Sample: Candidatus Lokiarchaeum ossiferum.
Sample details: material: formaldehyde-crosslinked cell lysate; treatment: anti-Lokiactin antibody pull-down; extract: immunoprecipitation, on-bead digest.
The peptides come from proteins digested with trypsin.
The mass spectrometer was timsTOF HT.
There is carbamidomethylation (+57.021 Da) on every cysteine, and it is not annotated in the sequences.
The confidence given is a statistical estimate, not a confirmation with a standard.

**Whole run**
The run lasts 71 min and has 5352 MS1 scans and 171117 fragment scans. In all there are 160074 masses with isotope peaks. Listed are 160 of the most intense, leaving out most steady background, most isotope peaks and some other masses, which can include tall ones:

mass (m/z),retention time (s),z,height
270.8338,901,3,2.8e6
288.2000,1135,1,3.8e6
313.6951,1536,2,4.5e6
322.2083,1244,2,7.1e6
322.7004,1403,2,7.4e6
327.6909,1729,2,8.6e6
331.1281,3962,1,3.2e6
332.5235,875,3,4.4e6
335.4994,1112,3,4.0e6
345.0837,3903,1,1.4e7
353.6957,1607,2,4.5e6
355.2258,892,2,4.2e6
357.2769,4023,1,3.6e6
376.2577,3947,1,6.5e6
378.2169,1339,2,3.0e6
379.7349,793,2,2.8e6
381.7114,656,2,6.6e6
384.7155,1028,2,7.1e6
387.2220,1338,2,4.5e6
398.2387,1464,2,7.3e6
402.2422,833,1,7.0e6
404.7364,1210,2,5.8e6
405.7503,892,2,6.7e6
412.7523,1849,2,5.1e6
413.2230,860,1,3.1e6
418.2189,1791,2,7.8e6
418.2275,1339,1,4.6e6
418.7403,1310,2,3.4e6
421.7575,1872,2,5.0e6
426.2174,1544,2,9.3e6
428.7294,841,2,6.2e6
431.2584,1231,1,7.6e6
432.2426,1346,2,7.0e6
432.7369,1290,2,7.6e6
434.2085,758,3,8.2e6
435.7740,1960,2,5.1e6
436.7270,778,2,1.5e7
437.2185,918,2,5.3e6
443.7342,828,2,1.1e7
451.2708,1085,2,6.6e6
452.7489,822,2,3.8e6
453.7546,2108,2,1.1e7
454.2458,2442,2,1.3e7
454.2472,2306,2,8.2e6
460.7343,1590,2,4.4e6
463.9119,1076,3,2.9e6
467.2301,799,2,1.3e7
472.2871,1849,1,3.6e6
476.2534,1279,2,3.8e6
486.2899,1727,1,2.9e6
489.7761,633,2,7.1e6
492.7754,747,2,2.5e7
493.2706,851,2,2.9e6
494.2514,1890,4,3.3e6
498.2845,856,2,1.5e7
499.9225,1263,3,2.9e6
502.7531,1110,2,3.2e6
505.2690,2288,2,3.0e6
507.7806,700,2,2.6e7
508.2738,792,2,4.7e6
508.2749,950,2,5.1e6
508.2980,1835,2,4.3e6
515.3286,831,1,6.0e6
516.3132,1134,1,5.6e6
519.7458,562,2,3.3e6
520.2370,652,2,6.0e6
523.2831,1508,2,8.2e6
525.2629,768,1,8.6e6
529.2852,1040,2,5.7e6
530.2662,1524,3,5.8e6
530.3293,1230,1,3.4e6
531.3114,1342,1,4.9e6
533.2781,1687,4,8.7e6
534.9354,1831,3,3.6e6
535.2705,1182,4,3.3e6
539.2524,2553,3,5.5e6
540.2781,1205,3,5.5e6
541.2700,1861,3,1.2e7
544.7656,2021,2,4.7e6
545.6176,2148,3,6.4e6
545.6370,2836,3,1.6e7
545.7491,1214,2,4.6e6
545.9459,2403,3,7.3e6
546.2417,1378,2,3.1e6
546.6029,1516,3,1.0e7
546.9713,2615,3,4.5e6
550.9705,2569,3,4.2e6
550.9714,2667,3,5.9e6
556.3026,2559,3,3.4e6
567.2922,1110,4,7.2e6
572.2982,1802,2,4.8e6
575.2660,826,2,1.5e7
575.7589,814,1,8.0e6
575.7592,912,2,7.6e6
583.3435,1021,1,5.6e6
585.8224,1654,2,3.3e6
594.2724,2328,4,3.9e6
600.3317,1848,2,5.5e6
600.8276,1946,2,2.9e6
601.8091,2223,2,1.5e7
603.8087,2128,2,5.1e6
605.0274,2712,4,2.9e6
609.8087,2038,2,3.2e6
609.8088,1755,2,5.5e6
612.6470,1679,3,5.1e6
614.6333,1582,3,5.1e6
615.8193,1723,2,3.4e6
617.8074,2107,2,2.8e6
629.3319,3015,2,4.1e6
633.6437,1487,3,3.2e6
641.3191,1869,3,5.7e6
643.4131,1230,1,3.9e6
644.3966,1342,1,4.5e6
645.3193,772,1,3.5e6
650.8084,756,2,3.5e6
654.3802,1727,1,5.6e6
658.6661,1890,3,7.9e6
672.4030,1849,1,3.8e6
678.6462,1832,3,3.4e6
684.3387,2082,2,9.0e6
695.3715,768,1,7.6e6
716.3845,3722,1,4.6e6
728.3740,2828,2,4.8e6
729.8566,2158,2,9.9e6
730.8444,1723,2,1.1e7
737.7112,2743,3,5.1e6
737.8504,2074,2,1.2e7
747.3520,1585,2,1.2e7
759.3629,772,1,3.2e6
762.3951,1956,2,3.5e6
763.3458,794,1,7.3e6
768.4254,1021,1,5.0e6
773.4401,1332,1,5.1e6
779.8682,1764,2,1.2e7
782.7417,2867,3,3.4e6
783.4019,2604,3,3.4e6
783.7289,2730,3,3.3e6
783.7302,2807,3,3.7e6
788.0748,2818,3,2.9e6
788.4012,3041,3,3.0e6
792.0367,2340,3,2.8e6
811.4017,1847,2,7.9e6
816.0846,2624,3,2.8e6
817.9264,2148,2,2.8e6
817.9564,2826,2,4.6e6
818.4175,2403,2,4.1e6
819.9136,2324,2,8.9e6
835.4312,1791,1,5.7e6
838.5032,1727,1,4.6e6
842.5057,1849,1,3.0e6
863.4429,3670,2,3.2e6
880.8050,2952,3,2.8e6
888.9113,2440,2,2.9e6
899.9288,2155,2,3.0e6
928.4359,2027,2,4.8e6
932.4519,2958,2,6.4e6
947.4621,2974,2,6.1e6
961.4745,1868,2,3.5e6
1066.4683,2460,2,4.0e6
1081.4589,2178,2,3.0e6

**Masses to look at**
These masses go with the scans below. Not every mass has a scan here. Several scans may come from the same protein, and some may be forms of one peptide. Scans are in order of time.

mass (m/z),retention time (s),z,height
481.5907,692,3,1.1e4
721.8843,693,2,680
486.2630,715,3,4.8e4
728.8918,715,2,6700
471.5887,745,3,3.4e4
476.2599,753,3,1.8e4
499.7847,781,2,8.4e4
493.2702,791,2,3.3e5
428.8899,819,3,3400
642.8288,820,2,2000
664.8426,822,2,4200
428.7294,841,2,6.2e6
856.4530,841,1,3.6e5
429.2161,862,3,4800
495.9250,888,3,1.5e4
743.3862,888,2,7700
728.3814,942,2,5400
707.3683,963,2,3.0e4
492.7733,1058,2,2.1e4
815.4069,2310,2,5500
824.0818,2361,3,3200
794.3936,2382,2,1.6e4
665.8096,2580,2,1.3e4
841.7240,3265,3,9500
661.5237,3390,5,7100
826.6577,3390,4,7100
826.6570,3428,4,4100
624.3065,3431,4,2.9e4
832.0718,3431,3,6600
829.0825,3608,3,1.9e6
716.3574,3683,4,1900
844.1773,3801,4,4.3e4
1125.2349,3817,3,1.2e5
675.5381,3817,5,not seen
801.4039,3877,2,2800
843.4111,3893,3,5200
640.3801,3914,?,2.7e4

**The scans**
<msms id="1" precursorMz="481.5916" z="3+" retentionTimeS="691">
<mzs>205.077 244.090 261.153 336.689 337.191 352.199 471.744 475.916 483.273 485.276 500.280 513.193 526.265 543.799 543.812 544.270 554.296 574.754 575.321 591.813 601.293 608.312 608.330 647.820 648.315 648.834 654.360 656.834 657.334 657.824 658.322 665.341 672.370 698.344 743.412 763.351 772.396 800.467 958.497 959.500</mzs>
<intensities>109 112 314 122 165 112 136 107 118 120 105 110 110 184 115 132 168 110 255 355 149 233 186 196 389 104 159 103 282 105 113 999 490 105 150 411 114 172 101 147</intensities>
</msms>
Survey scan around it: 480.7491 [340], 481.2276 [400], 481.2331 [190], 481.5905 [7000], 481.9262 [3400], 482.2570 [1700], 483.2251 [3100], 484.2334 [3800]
Peaks accounted for: y_2 at 261.153, y_6 2+ at 336.689, precursor-NH3 3+ at 475.916, b_4 at 485.276, int PKADN at 526.265, y_10 2+ at 544.270, b_5-H2O at 554.296, y_5 at 575.321, b_11 2+ at 591.813, y_11 2+ at 601.293, b_12 2+ at 648.834, y_6-H2O at 654.360, y_12 2+ at 657.824, y_12 2+ iso1 at 658.322, y_6 at 672.370, y_7 at 743.412, y_9 at 958.497
Match: KLNESQAPKADNK [confident, 99%]
From: Immunoglobulin G-binding protein A (spa, P38507, Staphylococcus aureus), a common contaminant

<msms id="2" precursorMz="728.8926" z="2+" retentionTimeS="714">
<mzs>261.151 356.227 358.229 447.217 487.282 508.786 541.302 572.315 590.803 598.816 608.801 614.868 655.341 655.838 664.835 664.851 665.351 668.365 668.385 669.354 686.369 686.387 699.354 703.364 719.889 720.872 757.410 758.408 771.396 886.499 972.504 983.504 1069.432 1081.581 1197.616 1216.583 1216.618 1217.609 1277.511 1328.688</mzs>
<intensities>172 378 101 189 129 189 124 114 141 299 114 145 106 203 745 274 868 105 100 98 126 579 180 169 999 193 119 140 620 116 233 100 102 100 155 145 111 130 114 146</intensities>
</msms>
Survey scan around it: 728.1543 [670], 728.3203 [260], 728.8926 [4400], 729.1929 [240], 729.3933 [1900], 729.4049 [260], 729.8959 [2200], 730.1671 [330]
Relative to scan 1, this peptide measures about 14.02 Da heavier. The peaks in common include that scan's y_2. Moved by the same mass, divided by the ion's charge: that scan's b_11 2+ to 598.816, b_12 2+ to 655.838, y_6 to 686.387, y_9 to 972.504.
Peaks accounted for: y_2 at 261.151, b_3 at 356.227, y_4 at 447.217, b_10 2+ at 541.302, b_11 2+ at 598.816, b_12 2+ at 655.838, y_12 2+ at 664.851, y_6-H2O at 668.365, y_6-NH3 at 669.354, y_6 at 686.387, precursor-H2O 2+ at 719.889, y_7 at 757.410, b_7 at 771.396, y_9 at 972.504, b_10 at 1081.581, y_12 at 1328.688
Match: KLNESQAPK[+14.0157]ADNK [probable, 85%]
From: Immunoglobulin G-binding protein A (spa, P38507, Staphylococcus aureus), a common contaminant

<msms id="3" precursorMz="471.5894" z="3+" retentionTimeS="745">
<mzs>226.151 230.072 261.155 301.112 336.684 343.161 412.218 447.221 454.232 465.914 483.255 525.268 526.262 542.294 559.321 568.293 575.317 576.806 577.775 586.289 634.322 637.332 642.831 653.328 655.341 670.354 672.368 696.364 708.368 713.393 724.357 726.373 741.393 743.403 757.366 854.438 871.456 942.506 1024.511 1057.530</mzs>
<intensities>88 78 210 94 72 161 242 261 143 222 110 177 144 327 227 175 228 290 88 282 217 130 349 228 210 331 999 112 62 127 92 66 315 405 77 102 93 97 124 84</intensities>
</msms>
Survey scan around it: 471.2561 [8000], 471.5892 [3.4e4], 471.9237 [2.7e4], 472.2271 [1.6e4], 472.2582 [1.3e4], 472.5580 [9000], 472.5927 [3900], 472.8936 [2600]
Peaks accounted for: y_2 at 261.155, int NDA at 301.112, y_6 2+ at 336.684, int LND at 343.161, int PKAD at 412.218, y_4 at 447.221, b_4-NH3 at 454.232, precursor-NH3 3+ at 465.914, b_5-NH3 at 525.268, int PKADN at 526.262, b_5 at 542.294, b_11-NH3 2+ at 568.293, y_5 at 575.317, b_11 2+ at 576.806, y_11-NH3 2+ at 577.775, y_11 2+ at 586.289, y_12-NH3 2+ at 634.322, y_12 2+ at 642.831, b_6-NH3 at 653.328, y_6-NH3 at 655.341, b_6 at 670.354, y_6 at 672.368, a_7 at 713.393, b_7-NH3 at 724.357, y_7-NH3 at 726.373, b_7 at 741.393, y_7 at 743.403, y_8-NH3 at 854.438, y_8 at 871.456, y_9 at 942.506, y_10 at 1057.530
Match: KLNDAQAPKADNK [confident, 99%]
From: Immunoglobulin G-binding protein A (spa, P38507, Staphylococcus aureus), a common contaminant

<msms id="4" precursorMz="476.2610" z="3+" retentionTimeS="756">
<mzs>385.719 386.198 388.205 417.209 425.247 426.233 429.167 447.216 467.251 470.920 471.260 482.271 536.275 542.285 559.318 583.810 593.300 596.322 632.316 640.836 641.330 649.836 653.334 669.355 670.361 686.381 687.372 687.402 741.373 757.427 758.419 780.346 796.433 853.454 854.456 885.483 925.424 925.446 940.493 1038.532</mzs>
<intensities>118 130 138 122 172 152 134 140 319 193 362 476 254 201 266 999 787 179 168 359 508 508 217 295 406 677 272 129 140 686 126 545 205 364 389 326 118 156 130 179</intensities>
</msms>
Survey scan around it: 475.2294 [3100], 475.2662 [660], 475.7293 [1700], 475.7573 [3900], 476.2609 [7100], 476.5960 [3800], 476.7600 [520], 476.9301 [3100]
Compared with scan 3, the neutral mass is about 14.01 Da heavier. Shared peaks include that scan's b_5, b_6 and y_4. Moved by the same mass, divided by the ion's charge: scan 3's b_11 2+ to 583.810, y_6 to 686.381, y_7 to 757.427, y_8 to 885.483, y_11 2+ to 593.300.
Peaks accounted for: int PK[+14.0157]AD at 426.233, y_4 at 447.216, b_4 at 471.260, b_9-NH3 2+ at 482.271, y_10 2+ at 536.275, b_5 at 542.285, b_11 2+ at 583.810, y_11 2+ at 593.300, b_12-NH3 2+ at 632.316, b_12 2+ at 640.836, y_12-NH3 2+ at 641.330, y_12 2+ at 649.836, b_6-NH3 at 653.334, y_6-NH3 at 669.355, b_6 at 670.361, y_6 at 686.381, y_7 at 757.427, y_8 at 885.483
Match: KLNDAQAPK[+14.0157]ADNK [likely, 80%] or KLNDAQAPKAD[+14.0157]NK [unlikely, 5%]
The site of the modification is ambiguous.
From: Immunoglobulin G-binding protein A (spa, P38507, Staphylococcus aureus), a common contaminant

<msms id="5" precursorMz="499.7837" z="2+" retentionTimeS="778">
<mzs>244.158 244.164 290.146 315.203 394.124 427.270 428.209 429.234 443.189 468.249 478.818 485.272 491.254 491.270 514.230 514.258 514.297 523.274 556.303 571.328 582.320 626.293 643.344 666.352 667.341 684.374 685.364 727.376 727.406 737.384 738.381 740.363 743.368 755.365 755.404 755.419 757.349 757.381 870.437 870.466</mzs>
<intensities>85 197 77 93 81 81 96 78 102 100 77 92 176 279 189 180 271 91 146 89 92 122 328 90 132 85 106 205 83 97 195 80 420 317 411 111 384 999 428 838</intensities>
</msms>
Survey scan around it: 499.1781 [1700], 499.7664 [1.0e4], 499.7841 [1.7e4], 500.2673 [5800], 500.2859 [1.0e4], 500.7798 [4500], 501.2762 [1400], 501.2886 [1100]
Peaks accounted for: -
Match: no reliable match

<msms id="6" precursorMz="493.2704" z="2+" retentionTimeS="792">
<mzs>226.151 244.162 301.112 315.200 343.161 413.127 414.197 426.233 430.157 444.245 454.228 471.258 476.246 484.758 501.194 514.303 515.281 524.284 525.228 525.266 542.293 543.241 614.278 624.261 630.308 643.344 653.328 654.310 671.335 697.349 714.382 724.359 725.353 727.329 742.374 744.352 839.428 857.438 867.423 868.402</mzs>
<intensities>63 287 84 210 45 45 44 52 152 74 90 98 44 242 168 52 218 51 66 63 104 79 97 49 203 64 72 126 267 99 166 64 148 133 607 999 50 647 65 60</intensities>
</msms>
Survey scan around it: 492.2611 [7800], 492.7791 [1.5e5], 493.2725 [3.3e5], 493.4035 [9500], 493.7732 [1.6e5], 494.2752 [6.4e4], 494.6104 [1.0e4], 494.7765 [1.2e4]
Relative to scan 3, this peptide measures about 427.22 Da lighter. Recurring here: scan 3's b_5. Moved by the same mass: that scan's y_8 to 444.245 (y_4 here), y_9 to 515.281 (y_5 here), y_10 to 630.308 (y_6 here).
Peaks accounted for: y_2 at 244.162, int NDA at 301.112, y_3 at 315.200, int LND at 343.161, int LNDA at 414.197, y_4-H2O at 426.233, int NDAQ[+0.9840] at 430.157, y_4 at 444.245, b_4-NH3 at 454.228, b_4 at 471.258, precursor-NH3 2+ at 484.758, y_5 at 515.281, b_5-H2O at 524.284, b_5-NH3 at 525.266, b_5 at 542.293, y_6 at 630.308, a_6 at 643.344, b_6-H2O at 653.328, b_6-NH3 at 654.310, b_6 at 671.335, a_7 at 714.382, b_7-H2O at 724.359, b_7-NH3 at 725.353, y_7-NH3 at 727.329, b_7 at 742.374, y_7 at 744.352, b_8 at 839.428, y_8 at 857.438
Match: KLNDAQ[+0.9840]APK [confident, 99%]
From: Immunoglobulin G-binding protein A (spa, P38507, Staphylococcus aureus), a common contaminant

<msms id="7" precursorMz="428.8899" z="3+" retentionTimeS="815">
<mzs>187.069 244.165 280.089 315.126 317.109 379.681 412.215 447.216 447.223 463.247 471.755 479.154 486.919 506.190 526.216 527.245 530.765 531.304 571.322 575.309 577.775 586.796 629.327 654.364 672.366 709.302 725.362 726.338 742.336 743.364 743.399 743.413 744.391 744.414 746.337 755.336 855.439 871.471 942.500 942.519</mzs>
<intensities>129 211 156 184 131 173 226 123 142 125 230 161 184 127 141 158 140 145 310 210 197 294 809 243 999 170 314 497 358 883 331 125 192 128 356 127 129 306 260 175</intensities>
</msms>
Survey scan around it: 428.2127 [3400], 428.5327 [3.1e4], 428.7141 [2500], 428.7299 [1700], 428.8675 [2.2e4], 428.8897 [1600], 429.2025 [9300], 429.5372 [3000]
Compared with scan 3, this peptide measures about 128.10 Da lighter. Shared peaks include that scan's y_4, y_5, y_6, y_7, y_8 and y_9.
Peaks accounted for: y_4 at 447.223, y_9-NH3 2+ at 463.247, y_9 2+ at 471.755, y_5 at 575.309, y_11-NH3 2+ at 577.775, y_6-H2O at 654.364, y_6 at 672.366, y_7 at 743.399, y_8 at 871.471, y_9 at 942.500
Match: LNDAQAPKADNK [confident, 99%]
From: Immunoglobulin G-binding protein A (spa, P38507, Staphylococcus aureus), a common contaminant

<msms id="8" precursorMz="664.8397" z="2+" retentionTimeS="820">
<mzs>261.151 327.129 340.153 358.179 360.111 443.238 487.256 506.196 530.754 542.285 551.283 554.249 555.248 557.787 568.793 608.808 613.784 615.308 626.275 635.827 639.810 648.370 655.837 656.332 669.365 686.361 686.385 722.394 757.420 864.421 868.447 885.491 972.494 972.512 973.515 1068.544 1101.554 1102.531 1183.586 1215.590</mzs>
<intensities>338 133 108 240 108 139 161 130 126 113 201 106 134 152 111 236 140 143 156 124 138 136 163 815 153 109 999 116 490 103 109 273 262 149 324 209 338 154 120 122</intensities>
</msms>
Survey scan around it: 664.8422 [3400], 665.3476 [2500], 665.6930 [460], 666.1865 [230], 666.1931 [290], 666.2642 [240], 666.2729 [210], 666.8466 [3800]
Compared with scan 2, this peptide measures about 128.11 Da lighter. The peaks in common include scan 2's y_2, y_6, y_7 and y_9.
Peaks accounted for: y_2 at 261.151, b_3-NH3 at 340.153, y_8 2+ at 443.238, y_10-H2O 2+ at 542.285, y_10 2+ at 551.283, b_5-H2O at 554.249, b_5-NH3 at 555.248, b_6-NH3 at 626.275, precursor-H2O 2+ at 655.837, precursor-NH3 2+ at 656.332, y_6-NH3 at 669.365, y_6 at 686.385, y_7 at 757.420, y_8-NH3 at 868.447, y_8 at 885.491, y_9 at 972.512, b_10 at 1068.544, y_10 at 1101.554, y_11 at 1215.590
Match: LNESQAPK[+14.0157]ADNK [likely, 80%] or LNESQAPKAD[+14.0157]NK [unlikely, 10%]
The site of the modification is ambiguous.
From: Immunoglobulin G-binding protein A (spa, P38507, Staphylococcus aureus), a common contaminant

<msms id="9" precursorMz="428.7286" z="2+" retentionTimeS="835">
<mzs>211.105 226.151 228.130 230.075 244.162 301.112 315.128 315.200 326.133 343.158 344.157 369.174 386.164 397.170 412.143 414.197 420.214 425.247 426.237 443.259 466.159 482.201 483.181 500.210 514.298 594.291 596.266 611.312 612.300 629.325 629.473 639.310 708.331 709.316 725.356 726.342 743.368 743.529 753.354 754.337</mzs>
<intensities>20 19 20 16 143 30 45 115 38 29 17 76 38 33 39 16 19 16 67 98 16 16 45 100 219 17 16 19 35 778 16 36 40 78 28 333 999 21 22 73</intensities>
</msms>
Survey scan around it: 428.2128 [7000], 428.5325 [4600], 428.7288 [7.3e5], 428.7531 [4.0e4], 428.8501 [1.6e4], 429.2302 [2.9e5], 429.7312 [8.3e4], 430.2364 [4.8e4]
Compared with scan 7, the neutral mass is about 428.21 Da lighter. Moved by the same mass: scan 7's y_6 to 244.162 (y_2 here), y_7 to 315.200 (y_3 here), y_8 to 443.259 (y_4 here), y_9 to 514.298 (y_5 here).
Peaks accounted for: b_2-NH3 at 211.105, b_2 at 228.130, int ND at 230.075, y_2 at 244.162, int NDA at 301.112, int DAQ at 315.128, y_3 at 315.200, b_3-NH3 at 326.133, b_3 at 343.158, int DAQA at 386.164, b_4-NH3 at 397.170, b_4 at 414.197, precursor-NH3 2+ at 420.214, y_4-H2O at 425.247, y_4-NH3 at 426.237, y_4 at 443.259, y_5 at 514.298, b_6-NH3 at 596.266, y_6-H2O at 611.312, y_6-NH3 at 612.300, y_6 at 629.325, y_7-H2O at 725.356, y_7-NH3 at 726.342, y_7 at 743.368
Match: LNDAQAPK [confident, 99%]
From: Immunoglobulin G-binding protein A (spa, P38507, Staphylococcus aureus), a common contaminant

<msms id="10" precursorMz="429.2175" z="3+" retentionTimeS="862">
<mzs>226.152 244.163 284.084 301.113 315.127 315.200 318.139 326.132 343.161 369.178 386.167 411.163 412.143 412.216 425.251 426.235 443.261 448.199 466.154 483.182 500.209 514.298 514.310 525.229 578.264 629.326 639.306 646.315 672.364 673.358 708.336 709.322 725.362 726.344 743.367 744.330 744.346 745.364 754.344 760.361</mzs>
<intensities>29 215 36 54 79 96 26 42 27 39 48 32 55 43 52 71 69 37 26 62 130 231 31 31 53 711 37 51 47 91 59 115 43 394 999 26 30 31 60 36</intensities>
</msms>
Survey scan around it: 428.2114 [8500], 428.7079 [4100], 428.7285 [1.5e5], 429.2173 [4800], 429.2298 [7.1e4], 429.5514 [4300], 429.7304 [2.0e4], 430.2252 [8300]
Peaks accounted for: -
Match: none found

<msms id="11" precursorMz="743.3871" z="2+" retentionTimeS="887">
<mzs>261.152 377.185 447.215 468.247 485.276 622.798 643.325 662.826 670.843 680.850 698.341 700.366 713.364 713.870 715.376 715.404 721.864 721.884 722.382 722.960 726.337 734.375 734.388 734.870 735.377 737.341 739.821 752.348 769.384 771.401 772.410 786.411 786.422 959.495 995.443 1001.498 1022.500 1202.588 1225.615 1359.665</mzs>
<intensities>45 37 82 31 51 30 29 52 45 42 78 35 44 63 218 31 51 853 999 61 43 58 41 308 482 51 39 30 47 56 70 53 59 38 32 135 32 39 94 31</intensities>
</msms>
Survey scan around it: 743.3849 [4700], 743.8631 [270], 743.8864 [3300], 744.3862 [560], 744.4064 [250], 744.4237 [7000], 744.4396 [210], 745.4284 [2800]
Against scan 1, the neutral mass is about 43.01 Da heavier. The peaks in common include that scan's b_4 and y_2. Moved by the same mass, divided by the ion's charge: that scan's y_6 to 715.376, y_7 to 786.411, y_9 to 1001.498, y_11 2+ to 622.798.
Peaks accounted for: y_2 at 261.152, y_4 at 447.215, b_4-NH3 at 468.247, b_4 at 485.276, y_11 2+ at 622.798, y_6-NH3 at 698.341, b_6 at 700.366, y_6 at 715.376, precursor-H2O 2+ at 734.375, precursor-NH3 2+ at 734.870, precursor-NH3 2+ iso1 at 735.377, y_7-NH3 at 769.384, b_7 at 771.401, y_7 at 786.411, y_9 at 1001.498, b_11 at 1225.615
Match: KLNESQAPK[+43.0058]ADNK [probable, 90%]
From: Immunoglobulin G-binding protein A (spa, P38507, Staphylococcus aureus), a common contaminant

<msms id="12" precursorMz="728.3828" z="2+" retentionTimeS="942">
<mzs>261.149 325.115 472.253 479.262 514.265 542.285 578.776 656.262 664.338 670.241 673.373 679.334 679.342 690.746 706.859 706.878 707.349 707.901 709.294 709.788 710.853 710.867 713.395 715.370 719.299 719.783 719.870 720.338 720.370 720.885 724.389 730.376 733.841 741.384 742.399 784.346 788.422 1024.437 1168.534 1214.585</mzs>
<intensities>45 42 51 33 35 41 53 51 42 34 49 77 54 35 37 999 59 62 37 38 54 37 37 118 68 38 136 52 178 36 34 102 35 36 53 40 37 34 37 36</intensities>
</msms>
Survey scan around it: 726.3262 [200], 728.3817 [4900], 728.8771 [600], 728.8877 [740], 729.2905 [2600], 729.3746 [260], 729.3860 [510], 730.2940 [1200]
Peaks accounted for: b_5 at 542.285, y_12 2+ at 664.338, a_7 at 713.395, y_6 at 715.370, precursor-NH3 2+ at 719.870, precursor-NH3 2+ iso1 at 720.370, b_7 at 741.384, y_11 at 1214.585
Match: KLNDAQAPKADNK[+43.0058] [unlikely, 35%] or KLNDAQAPK[+43.0058]ADNK [unlikely, 5%]
The site of the modification is ambiguous.
From: Immunoglobulin G-binding protein A (spa, P38507, Staphylococcus aureus), a common contaminant, if the peptide is right

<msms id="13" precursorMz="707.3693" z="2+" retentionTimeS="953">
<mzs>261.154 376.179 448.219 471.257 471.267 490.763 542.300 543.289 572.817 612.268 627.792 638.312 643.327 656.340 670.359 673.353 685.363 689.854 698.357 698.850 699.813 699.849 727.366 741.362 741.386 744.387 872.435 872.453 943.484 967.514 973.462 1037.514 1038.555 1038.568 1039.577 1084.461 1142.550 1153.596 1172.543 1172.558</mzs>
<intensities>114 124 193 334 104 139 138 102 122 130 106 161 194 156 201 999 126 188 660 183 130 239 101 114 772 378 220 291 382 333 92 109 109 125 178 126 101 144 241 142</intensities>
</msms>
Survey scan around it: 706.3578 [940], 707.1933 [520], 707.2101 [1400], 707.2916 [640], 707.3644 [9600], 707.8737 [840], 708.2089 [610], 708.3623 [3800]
Peaks accounted for: -
Match: unknown

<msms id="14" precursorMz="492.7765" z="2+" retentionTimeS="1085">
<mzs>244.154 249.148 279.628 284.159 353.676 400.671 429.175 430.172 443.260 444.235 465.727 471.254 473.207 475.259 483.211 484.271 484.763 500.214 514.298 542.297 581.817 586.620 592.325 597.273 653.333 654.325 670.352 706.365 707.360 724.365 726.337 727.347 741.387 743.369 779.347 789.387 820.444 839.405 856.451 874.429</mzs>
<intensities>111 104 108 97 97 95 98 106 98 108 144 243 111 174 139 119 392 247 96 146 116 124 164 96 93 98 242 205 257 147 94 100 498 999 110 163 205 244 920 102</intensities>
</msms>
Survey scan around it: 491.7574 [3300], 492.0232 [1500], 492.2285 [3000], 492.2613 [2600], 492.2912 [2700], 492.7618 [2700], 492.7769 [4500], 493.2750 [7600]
Compared with scan 6, this peptide measures about 0.99 Da lighter. Shared peaks include that scan's b_4 and b_5. Moved by the same mass: that scan's b_6 to 670.352, b_7 to 741.387, y_4 to 443.260, y_5 to 514.298, y_7 to 743.369.
Peaks accounted for: int NDAQ at 429.175, y_4 at 443.260, b_4 at 471.254, y_5 at 514.298, b_5 at 542.297, b_6 at 670.352, b_7-NH3 at 724.365, y_7-NH3 at 726.337, b_7 at 741.387, y_7 at 743.369, y_8 at 856.451
Match: KLNDAQAPK [confident, 99%]
From: Immunoglobulin G-binding protein A (spa, P38507, Staphylococcus aureus), a common contaminant

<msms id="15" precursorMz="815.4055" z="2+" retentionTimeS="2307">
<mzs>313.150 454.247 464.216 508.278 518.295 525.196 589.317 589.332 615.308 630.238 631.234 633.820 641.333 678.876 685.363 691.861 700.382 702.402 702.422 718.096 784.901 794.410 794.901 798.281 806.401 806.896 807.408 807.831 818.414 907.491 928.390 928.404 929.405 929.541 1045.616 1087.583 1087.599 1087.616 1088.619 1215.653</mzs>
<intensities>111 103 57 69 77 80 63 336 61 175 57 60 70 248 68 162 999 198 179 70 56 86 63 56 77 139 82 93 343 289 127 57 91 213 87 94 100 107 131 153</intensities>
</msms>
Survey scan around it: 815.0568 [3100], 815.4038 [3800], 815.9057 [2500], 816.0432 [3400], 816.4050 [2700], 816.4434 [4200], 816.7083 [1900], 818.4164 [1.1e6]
Peaks accounted for: int PSQ at 313.150, y_4 at 518.295, b_5-H2O at 525.196, y_5 at 589.332, b_6 at 630.238, y_13 2+ at 700.382, y_6 at 702.422, precursor-H2O 2+ at 806.401, precursor-NH3 2+ at 806.896, b_9 at 928.404, y_8 at 929.541, y_10 at 1087.616, y_10 iso1 at 1088.619
Match: DDPSQSANLLAEAK[+43.0058]K [likely, 75%] or DDPSQSANLLAEAKK[+43.0058] [unlikely, 10%]
The site of the modification is ambiguous.
From: Immunoglobulin G-binding protein A (spa, P38507, Staphylococcus aureus), a common contaminant

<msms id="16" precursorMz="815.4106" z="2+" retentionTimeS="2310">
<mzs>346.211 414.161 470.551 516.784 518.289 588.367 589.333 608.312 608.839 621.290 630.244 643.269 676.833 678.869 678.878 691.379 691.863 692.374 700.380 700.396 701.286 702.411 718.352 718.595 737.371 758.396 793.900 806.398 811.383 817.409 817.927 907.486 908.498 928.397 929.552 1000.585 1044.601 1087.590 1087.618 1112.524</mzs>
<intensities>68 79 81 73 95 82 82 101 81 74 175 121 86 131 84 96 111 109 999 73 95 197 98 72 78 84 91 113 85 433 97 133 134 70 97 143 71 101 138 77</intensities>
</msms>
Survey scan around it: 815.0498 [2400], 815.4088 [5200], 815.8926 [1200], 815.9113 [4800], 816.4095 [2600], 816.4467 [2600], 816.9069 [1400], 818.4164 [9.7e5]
Peaks accounted for: y_4 at 518.289, y_5 at 589.333, b_6 at 630.244, y_13-H2O 2+ at 691.379, y_13-NH3 2+ at 691.863, y_13 2+ at 700.380, b_7 at 701.286, y_6 at 702.411, precursor-H2O 2+ at 806.398, b_9 at 928.397, y_8 at 929.552, y_9 at 1000.585, y_10 at 1087.618, b_11 at 1112.524
Match: DDPSQSANLLAEAK[+43.0058]K [likely, 80%] or DDPSQSANLLAEAKK[+43.0058] [unlikely, 10%]
The site of the modification is ambiguous.
From: Immunoglobulin G-binding protein A (spa, P38507, Staphylococcus aureus), a common contaminant

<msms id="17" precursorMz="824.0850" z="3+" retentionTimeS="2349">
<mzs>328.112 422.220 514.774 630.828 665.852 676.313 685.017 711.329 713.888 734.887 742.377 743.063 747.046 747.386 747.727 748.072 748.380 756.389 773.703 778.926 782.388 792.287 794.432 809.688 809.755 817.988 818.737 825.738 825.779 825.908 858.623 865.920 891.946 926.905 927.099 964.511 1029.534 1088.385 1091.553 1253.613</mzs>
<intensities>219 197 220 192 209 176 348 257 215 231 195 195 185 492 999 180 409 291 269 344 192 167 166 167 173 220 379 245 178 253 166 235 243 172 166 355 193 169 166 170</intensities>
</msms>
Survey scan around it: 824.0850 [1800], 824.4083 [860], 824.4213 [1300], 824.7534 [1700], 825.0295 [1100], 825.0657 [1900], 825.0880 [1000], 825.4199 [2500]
Peaks accounted for: -
Match: no confident match

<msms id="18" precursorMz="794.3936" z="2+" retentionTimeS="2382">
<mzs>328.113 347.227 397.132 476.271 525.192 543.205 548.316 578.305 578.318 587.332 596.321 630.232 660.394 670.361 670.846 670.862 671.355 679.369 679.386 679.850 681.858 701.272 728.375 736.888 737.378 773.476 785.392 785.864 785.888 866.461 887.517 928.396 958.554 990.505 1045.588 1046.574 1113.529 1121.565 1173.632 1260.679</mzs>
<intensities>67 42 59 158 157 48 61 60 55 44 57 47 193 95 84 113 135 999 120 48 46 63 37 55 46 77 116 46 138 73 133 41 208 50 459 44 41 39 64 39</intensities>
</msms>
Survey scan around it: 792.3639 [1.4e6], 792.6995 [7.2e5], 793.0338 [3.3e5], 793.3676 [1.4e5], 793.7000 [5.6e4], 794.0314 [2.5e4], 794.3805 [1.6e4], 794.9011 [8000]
Peaks accounted for: -
Match: no confident match

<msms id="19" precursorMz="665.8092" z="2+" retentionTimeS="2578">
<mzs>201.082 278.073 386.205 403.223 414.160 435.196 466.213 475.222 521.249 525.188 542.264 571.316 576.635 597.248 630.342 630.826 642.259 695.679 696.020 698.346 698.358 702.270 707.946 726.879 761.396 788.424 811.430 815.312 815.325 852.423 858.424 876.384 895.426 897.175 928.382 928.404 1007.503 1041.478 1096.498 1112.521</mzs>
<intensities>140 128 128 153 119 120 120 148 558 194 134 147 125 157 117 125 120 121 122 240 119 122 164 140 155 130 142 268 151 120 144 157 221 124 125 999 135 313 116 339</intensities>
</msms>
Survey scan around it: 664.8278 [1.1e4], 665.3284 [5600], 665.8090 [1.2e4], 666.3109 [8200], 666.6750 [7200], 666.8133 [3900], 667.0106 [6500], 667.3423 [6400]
Peaks accounted for: int SANL at 386.205, y_4 at 403.223, b_5-H2O at 525.188, y_6 at 630.342, y_8 at 788.424, b_8 at 815.312, b_9 at 928.404, b_10 at 1041.478, b_11 at 1112.521
Match: DDPSQSANLLAEA [confident, 99%]
From: Immunoglobulin G-binding protein A (spa, P38507, Staphylococcus aureus), a common contaminant

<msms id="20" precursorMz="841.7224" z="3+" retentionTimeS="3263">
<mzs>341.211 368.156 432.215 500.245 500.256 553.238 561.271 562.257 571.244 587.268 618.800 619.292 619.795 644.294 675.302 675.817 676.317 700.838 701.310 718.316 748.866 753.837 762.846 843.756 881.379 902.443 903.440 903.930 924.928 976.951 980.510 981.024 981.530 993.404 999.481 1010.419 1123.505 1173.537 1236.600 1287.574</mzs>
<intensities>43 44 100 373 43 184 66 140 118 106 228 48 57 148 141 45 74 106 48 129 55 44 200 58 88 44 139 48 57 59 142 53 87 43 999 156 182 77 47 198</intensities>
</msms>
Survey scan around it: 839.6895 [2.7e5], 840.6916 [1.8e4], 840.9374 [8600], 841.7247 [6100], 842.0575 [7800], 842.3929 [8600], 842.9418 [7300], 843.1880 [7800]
Peaks accounted for: -
Match: none found

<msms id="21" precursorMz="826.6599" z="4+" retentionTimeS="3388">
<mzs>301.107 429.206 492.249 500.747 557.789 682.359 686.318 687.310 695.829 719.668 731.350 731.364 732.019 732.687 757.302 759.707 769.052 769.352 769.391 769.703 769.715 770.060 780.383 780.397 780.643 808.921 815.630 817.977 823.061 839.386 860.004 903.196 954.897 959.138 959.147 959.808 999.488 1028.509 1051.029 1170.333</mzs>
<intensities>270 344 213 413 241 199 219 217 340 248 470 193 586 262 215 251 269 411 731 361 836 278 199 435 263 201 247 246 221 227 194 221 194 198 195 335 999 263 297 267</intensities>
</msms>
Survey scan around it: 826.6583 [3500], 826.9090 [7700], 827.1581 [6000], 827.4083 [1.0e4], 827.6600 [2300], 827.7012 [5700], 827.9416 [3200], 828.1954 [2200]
Peaks accounted for: -
Match: no reliable match

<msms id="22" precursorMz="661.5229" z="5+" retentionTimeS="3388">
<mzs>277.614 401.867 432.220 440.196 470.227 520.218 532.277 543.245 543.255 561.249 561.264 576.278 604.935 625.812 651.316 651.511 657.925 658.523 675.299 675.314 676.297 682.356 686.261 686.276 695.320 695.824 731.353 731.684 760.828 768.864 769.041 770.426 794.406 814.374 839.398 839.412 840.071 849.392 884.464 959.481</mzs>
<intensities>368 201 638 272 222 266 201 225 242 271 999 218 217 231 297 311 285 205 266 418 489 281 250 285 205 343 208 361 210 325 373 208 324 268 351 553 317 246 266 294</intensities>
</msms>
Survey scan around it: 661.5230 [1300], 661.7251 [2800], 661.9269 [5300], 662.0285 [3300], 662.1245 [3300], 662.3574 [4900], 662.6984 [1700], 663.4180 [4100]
Peaks accounted for: b_10 3+ at 401.867, y_3 at 432.220, y_4-H2O at 543.255, y_4 at 561.264, b_5 at 576.278, precursor-H2O 5+ at 657.925, y_5 at 675.299, b_12 2+ at 695.320, b_12 2+ iso1 at 695.824, b_18 3+ at 731.353, b_18 3+ iso1 at 731.684, b_13 2+ at 768.864, b_19 3+ at 769.041, y_13-NH3 2+ at 794.406, b_21 3+ at 839.412, y_14 2+ at 884.464
Match: ADNKFNKEQQN[+0.9840]AFYEILHLPNLNEEQR [unlikely, 25%] or ADNKFN[+0.9840]KEQQNAFYEILHLPNLNEEQR [unlikely, 15%] or ADNKFNKEQQ[+0.9840]NAFYEILHLPNLNEEQR [unlikely, 15%] or ADNKFNKEQ[+0.9840]QNAFYEILHLPNLNEEQR [unlikely, 15%]
The site of the modification is ambiguous.
From: Immunoglobulin G-binding protein A (spa, P38507, Staphylococcus aureus), a common contaminant, if the peptide is right

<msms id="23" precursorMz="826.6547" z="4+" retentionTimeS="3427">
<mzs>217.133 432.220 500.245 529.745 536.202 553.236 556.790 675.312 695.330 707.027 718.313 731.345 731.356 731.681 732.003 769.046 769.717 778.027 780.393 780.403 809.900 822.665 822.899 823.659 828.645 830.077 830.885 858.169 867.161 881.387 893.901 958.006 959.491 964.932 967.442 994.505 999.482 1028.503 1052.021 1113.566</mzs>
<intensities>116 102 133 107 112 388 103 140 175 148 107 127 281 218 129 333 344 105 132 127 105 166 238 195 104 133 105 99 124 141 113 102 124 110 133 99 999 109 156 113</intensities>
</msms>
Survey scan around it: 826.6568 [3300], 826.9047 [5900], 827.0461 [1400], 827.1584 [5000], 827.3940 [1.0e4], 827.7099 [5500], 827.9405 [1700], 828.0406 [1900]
Peaks accounted for: y_3 at 432.220, y_8 2+ at 500.245, b_9-H2O 2+ at 529.745, y_9 2+ at 556.790, y_5 at 675.312, b_12 2+ at 695.330, b_18 3+ at 731.356, b_19 3+ at 769.046, y_15 2+ at 958.006, y_8 at 999.482
Match: ADN[+0.9840]KFNKEQQNAFYEILHLPNLNEEQR [unlikely, 15%] or ADNKFN[+0.9840]KEQQNAFYEILHLPNLNEEQR [unlikely, 15%] or ADNKFNKEQQN[+0.9840]AFYEILHLPNLNEEQR [unlikely, 10%] or ADNKFNKEQ[+0.9840]QNAFYEILHLPNLNEEQR [unlikely, 10%]
The site of the modification is ambiguous.
From: Immunoglobulin G-binding protein A (spa, P38507, Staphylococcus aureus), a common contaminant, if the peptide is right

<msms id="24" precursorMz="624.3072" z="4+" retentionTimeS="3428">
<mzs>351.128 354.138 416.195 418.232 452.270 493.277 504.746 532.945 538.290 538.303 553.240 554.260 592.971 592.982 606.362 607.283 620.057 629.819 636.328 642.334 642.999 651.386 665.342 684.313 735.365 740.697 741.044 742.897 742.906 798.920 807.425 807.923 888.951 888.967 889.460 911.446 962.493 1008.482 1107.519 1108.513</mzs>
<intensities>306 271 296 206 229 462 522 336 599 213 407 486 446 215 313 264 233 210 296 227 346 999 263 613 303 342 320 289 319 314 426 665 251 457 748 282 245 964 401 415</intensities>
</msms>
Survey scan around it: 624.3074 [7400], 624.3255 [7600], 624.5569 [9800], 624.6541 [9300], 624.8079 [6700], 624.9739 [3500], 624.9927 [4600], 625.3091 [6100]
Peaks accounted for: y_8 2+ at 504.746, b_5-H2O at 553.240, y_14 3+ at 592.971, precursor-NH3 4+ at 620.057, y_10 2+ at 629.819, b_12-NH3 2+ at 735.365, y_12 2+ at 742.897, y_13-NH3 2+ at 798.920, y_13 2+ at 807.425, y_13 2+ iso1 at 807.923, y_14 2+ at 888.951, y_15 2+ at 962.493, y_8 at 1008.482
Match: EQQNAFYEILHLPNLTEEQR + a sodium ion in place of a proton (+21.982 Da) (site open) [possible, 40%]
From: Immunoglobulin G-binding protein A (spa, P38507, Staphylococcus aureus), a common contaminant, if the peptide is right

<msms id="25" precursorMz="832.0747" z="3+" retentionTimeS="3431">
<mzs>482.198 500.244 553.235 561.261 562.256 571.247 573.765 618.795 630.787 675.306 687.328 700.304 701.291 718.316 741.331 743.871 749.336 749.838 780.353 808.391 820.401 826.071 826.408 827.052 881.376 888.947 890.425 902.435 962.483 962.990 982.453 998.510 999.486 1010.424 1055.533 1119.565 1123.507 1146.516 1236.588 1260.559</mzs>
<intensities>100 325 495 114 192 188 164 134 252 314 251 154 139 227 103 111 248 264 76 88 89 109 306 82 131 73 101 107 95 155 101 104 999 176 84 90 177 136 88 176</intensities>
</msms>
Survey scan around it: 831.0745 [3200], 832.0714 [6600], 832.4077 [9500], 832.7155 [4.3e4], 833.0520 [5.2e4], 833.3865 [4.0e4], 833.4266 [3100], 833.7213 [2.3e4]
Peaks accounted for: b_4-H2O at 482.198, b_5-H2O at 553.235, b_5 at 571.247, b_11 2+ at 687.328, b_6-H2O at 700.304, b_6-NH3 at 701.291, b_6 at 718.316, b_12 2+ at 743.871, y_6-NH3 at 780.353, precursor-H2O 3+ at 826.071, precursor-H2O 3+ iso1 at 826.408, b_7 at 881.376, y_14 2+ at 888.947, y_15 2+ at 962.483, y_15 2+ iso1 at 962.990, b_8 at 1010.424, b_9 at 1123.507, b_10 at 1236.588
Match: EQQNAFYEILHLPNLTEEQR and a sodium ion in place of a proton (+21.982 Da), position not fixed by the fragments [possible, 40%]
From: Immunoglobulin G-binding protein A (spa, P38507, Staphylococcus aureus), a common contaminant, if the peptide is right

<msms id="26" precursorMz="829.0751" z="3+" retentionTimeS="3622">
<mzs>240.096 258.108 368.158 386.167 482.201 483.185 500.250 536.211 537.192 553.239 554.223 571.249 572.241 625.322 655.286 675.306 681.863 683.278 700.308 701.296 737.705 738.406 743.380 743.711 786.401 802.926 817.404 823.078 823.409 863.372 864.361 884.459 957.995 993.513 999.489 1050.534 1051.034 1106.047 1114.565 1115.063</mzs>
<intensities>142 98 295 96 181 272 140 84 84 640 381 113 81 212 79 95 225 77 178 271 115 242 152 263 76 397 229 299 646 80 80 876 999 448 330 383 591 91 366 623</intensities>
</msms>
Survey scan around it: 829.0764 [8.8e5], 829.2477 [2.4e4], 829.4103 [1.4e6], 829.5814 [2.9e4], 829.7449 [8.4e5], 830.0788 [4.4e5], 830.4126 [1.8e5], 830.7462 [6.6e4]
Peaks accounted for: b_2-H2O at 240.096, b_2 at 258.108, b_3-H2O at 368.158, b_3 at 386.167, b_4-H2O at 482.201, b_4-NH3 at 483.185, y_8 2+ at 500.250, b_5-H2O at 553.239, b_5-NH3 at 554.223, b_5 at 571.249, y_10 2+ at 625.322, y_5 at 675.306, y_11 2+ at 681.863, b_6-H2O at 700.308, b_6-NH3 at 701.296, y_12 2+ at 738.406, y_18 3+ at 743.380, y_18 3+ iso1 at 743.711, y_13 2+ at 802.926, precursor-H2O 3+ at 823.078, precursor-NH3 3+ at 823.409, b_7-H2O at 863.372, b_7-NH3 at 864.361, y_14 2+ at 884.459, y_15 2+ at 957.995, y_16 2+ at 993.513, y_8 at 999.489, y_17 2+ at 1050.534, y_17 2+ iso1 at 1051.034, y_18-NH3 2+ at 1106.047, y_18 2+ at 1114.565, y_18 2+ iso1 at 1115.063
Match: EQQNAFYEILHLPNLNEEQR [confident, 99%]
From: Immunoglobulin G-binding protein A (spa, P38507, Staphylococcus aureus), a common contaminant

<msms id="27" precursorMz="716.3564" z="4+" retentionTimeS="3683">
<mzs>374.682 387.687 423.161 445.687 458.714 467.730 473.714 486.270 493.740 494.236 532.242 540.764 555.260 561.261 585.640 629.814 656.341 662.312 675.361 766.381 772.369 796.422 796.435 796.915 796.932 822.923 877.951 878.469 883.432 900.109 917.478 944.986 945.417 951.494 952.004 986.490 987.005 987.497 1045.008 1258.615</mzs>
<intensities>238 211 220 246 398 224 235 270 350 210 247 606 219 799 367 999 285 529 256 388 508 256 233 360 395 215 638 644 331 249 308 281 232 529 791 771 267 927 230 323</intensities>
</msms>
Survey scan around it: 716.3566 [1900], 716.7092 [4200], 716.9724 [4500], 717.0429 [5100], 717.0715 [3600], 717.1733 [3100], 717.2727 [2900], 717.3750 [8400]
Peaks accounted for: y_8 2+ at 493.740, y_4 at 561.261, y_14 3+ at 585.640, y_5 at 662.312, y_11 2+ at 675.361, y_13 2+ at 796.422, y_14 2+ at 877.951, y_15 2+ at 951.494, y_15 2+ iso1 at 952.004, y_8 at 986.490, y_16 2+ at 987.005, b_16 2+ at 987.497
Match: FN[+0.9840]KEQQNAFYEILHLPNLTEEQR [unlikely, 30%] or FNKEQQNAFYEILHLPNLTEEQR via the M+1 peak [unlikely, 20%] or FNKEQ[+0.9840]QNAFYEILHLPNLTEEQR [unlikely, 15%] or FNKEQQN[+0.9840]AFYEILHLPNLTEEQR [unlikely, 15%]
From: Immunoglobulin G-binding protein A (spa, P38507, Staphylococcus aureus), a common contaminant, if the peptide is right

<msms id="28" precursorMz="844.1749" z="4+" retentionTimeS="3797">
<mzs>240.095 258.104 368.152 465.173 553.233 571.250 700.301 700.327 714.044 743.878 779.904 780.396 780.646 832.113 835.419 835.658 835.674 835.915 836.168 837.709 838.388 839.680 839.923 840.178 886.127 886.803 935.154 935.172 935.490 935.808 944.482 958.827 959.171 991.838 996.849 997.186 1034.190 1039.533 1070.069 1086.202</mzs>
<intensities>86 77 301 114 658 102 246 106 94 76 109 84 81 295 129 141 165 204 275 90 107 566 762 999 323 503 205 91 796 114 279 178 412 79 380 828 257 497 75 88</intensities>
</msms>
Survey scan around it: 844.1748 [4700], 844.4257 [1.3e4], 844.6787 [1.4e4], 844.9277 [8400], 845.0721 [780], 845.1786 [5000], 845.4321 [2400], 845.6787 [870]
Peaks accounted for: b_2-H2O at 240.095, b_2 at 258.104, b_3-H2O at 368.152, b_5-H2O at 553.233, b_5 at 571.250, b_6-H2O at 700.301, b_12 2+ at 743.878, y_26 4+ at 779.904, precursor-H2O 4+ at 839.680, precursor-NH3 4+ at 839.923, precursor-NH3 4+ iso1 at 840.178, y_22 3+ at 886.127, y_23 3+ at 935.154, y_16-H2O 2+ at 935.490, y_16 2+ at 944.482, y_24 3+ at 958.827, y_25 3+ at 996.849, y_25 3+ iso1 at 997.186, y_26 3+ at 1039.533
Match: EQQNAFYEILHLPNLNEEQRN[+0.9840]GFIQSLK [unlikely, 30%] or EQQNAFYEILHLPN[+0.9840]LNEEQRNGFIQSLK [unlikely, 5%] or EQQNAFYEILHLPNLN[+0.9840]EEQRNGFIQSLK [unlikely, 5%]
The site of the modification is ambiguous.
From: Immunoglobulin G-binding protein A (spa, P38507, Staphylococcus aureus), a common contaminant, if the peptide is right

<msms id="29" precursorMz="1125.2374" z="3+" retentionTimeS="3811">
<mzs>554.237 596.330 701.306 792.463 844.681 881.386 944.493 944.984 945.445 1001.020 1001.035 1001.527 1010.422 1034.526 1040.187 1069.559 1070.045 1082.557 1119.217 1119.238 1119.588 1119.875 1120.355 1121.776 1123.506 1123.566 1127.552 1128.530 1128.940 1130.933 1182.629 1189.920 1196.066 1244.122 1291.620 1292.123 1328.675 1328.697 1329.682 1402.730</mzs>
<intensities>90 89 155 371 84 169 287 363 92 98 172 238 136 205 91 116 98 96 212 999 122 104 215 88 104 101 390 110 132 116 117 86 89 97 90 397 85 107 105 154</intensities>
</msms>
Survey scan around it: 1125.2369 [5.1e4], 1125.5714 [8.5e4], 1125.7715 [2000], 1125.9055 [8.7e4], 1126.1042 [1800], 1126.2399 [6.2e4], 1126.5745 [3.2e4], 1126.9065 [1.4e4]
Against scan 26, this peptide measures about 888.49 Da heavier. Shifted by that mass, divided by the ion's charge: that scan's y_8 2+ to 944.493 (y_16 2+ here), y_10 2+ to 1069.559 (y_18 2+ here), y_12 2+ to 1182.629 (y_20 2+ here), y_14 2+ to 1328.697 (y_22 2+ here).
Peaks accounted for: y_10 2+ at 596.330, y_7 at 792.463, b_7 at 881.386, y_16 2+ at 944.493, y_17 2+ at 1001.020, b_8 at 1010.422, y_18 2+ at 1069.559, precursor-H2O 3+ at 1119.238, b_9 at 1123.506, y_20 2+ at 1182.629, b_21 2+ at 1291.620, y_22 2+ at 1328.697
Match: EQQNAFYEILHLPNLNEEQRN[+0.9840]GFIQSLK [probable, 85%]
From: Immunoglobulin G-binding protein A (spa, P38507, Staphylococcus aureus), a common contaminant

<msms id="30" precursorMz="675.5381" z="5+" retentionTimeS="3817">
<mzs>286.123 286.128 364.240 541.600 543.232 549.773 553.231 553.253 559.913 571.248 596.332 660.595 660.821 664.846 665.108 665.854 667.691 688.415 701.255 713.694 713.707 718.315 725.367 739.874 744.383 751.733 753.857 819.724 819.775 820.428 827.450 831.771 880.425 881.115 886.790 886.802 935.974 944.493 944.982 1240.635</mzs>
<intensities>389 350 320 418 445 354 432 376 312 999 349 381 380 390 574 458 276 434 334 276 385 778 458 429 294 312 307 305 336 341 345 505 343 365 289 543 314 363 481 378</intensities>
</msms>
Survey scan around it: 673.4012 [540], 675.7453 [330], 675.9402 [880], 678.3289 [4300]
Peaks accounted for: b_5-H2O at 553.231, b_5 at 571.248, y_10 2+ at 596.332, y_17 3+ at 667.691, b_6 at 718.315, y_12 2+ at 725.367, y_21 3+ at 831.771, b_22 3+ at 880.425, y_16-NH3 2+ at 935.974, y_16 2+ at 944.493
Match: EQQNAFYEILHLPNLNEEQRN[+0.9840]GFIQSLK [likely, 70%] or EQQNAFYEILHLPNLNEEQRNGFIQ[+0.9840]SLK [unlikely, 10%] or EQQNAFYEILHLPNLNEEQ[+0.9840]RNGFIQSLK [unlikely, 5%]
The site of the modification is ambiguous.
From: Immunoglobulin G-binding protein A (spa, P38507, Staphylococcus aureus), a common contaminant

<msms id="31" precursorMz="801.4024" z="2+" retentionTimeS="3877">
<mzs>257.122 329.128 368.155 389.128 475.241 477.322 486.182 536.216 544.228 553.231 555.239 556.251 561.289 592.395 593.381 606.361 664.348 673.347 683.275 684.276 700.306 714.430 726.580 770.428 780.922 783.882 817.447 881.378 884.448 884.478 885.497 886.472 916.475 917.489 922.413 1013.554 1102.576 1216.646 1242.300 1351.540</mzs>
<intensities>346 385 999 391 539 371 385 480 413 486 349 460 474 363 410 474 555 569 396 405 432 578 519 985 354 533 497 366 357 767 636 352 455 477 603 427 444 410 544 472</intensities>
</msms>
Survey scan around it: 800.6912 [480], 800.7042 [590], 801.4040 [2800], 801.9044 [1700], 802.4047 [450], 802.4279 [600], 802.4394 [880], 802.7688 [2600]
Peaks accounted for: b_3-H2O at 368.155, int ILHL at 477.322, b_5-H2O at 553.231, y_11-NH3 2+ at 664.348, b_6-H2O at 700.306, b_7 at 881.378, y_7 at 884.478, y_8-H2O at 1013.554, y_9 at 1102.576, y_10 at 1216.646
Match: EQQNAFYEILHLP [probable, 85%]
From: Immunoglobulin G-binding protein A (spa, P38507, Staphylococcus aureus), a common contaminant

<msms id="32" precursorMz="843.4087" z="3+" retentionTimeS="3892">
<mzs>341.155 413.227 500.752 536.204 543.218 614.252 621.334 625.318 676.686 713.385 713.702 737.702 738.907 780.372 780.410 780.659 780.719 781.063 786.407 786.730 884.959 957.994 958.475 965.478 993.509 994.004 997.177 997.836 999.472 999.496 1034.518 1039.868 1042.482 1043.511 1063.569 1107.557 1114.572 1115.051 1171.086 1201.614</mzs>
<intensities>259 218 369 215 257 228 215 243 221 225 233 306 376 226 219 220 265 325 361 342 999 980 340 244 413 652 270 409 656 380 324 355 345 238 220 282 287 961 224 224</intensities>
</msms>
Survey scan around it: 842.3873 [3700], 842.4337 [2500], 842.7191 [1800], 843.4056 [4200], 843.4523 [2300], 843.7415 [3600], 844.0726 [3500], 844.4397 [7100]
Peaks accounted for: b_4 at 543.218, b_5 at 614.252, y_10 2+ at 625.318, y_15 2+ at 957.994, y_16 2+ at 993.509, y_16 2+ iso1 at 994.004, y_8 at 999.496, y_18 2+ at 1114.572
Match: [+43.0058]-EQQNAFYEILHLPNLNEEQR [possible, 40%]
From: Immunoglobulin G-binding protein A (spa, P38507, Staphylococcus aureus), a common contaminant, if the peptide is right

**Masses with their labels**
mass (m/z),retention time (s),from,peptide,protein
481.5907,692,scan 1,KLNESQAPKADNK,"spa of Staphylococcus aureus, a contaminant"
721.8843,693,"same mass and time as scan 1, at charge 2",KLNESQAPKADNK,"spa of Staphylococcus aureus, a contaminant"
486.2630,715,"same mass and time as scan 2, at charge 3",KLNESQAPK[+14.0157]ADNK,"spa of Staphylococcus aureus, a contaminant"
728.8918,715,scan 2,KLNESQAPK[+14.0157]ADNK,"spa of Staphylococcus aureus, a contaminant"
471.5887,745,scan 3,KLNDAQAPKADNK,"spa of Staphylococcus aureus, a contaminant"
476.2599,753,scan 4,KLNDAQAPK[+14.0157]ADNK (site uncertain),"spa of Staphylococcus aureus, a contaminant"
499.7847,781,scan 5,unknown,-
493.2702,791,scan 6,KLNDAQ[+0.9840]APK,"spa of Staphylococcus aureus, a contaminant"
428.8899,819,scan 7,LNDAQAPKADNK,"spa of Staphylococcus aureus, a contaminant"
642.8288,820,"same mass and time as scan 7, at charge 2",LNDAQAPKADNK,"spa of Staphylococcus aureus, a contaminant"
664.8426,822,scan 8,LNESQAPK[+14.0157]ADNK (site uncertain),"spa of Staphylococcus aureus, a contaminant"
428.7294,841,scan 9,LNDAQAPK,"spa of Staphylococcus aureus, a contaminant"
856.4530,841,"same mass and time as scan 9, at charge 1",LNDAQAPK,"spa of Staphylococcus aureus, a contaminant"
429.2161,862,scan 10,unknown,-
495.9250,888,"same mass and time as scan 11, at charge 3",KLNESQAPK[+43.0058]ADNK,"spa of Staphylococcus aureus, a contaminant"
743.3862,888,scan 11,KLNESQAPK[+43.0058]ADNK,"spa of Staphylococcus aureus, a contaminant"
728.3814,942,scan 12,KLNDAQAPKADNK[+43.0058] (only a guess),"spa of Staphylococcus aureus, a contaminant, if the peptide is right"
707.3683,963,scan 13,unknown,-
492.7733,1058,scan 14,KLNDAQAPK,"spa of Staphylococcus aureus, a contaminant"
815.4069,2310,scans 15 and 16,DDPSQSANLLAEAK[+43.0058]K (site uncertain),"spa of Staphylococcus aureus, a contaminant"
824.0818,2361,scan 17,unknown,-
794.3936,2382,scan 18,unknown,-
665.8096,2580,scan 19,DDPSQSANLLAEA,"spa of Staphylococcus aureus, a contaminant"
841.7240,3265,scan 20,unknown,-
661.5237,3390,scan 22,ADNKFNKEQQN[+0.9840]AFYEILHLPNLNEEQR (only a guess),"spa of Staphylococcus aureus, a contaminant, if the peptide is right"
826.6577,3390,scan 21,unknown,-
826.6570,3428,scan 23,ADN[+0.9840]KFNKEQQNAFYEILHLPNLNEEQR (only a guess),"spa of Staphylococcus aureus, a contaminant, if the peptide is right"
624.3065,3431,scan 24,"EQQNAFYEILHLPNLTEEQR and a sodium ion in place of a proton (+21.982 Da), position not fixed by the fragments (only a guess)","spa of Staphylococcus aureus, a contaminant, if the peptide is right"
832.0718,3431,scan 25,"EQQNAFYEILHLPNLTEEQR, carrying a sodium ion in place of a proton (+21.982 Da) at an undetermined site (only a guess)","spa of Staphylococcus aureus, a contaminant, if the peptide is right"
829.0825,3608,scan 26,EQQNAFYEILHLPNLNEEQR,"spa of Staphylococcus aureus, a contaminant"
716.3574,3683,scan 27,FN[+0.9840]KEQQNAFYEILHLPNLTEEQR (only a guess),"spa of Staphylococcus aureus, a contaminant, if the peptide is right"
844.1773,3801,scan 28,EQQNAFYEILHLPNLNEEQRN[+0.9840]GFIQSLK (only a guess),"spa of Staphylococcus aureus, a contaminant, if the peptide is right"
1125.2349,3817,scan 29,EQQNAFYEILHLPNLNEEQRN[+0.9840]GFIQSLK,"spa of Staphylococcus aureus, a contaminant"
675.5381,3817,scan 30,EQQNAFYEILHLPNLNEEQRN[+0.9840]GFIQSLK (site uncertain),"spa of Staphylococcus aureus, a contaminant"
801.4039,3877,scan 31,EQQNAFYEILHLP,"spa of Staphylococcus aureus, a contaminant"
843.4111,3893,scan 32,[+43.0058]-EQQNAFYEILHLPNLNEEQR (only a guess),"spa of Staphylococcus aureus, a contaminant, if the peptide is right"
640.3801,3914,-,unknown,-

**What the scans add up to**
- Scans 1, 2, 3, 4, 6, 7, 8, 9, 11, 14, 15, 16, 19, 26, 29, 30 and 31: 11 peptides of Immunoglobulin G-binding protein A (spa, P38507, Staphylococcus aureus), a common contaminant. These scans cover residues 189-215, 219-246 and 261-273 of its 508 residues. Scans 12, 22, 23, 24, 25, 27, 28 and 32 may belong here too.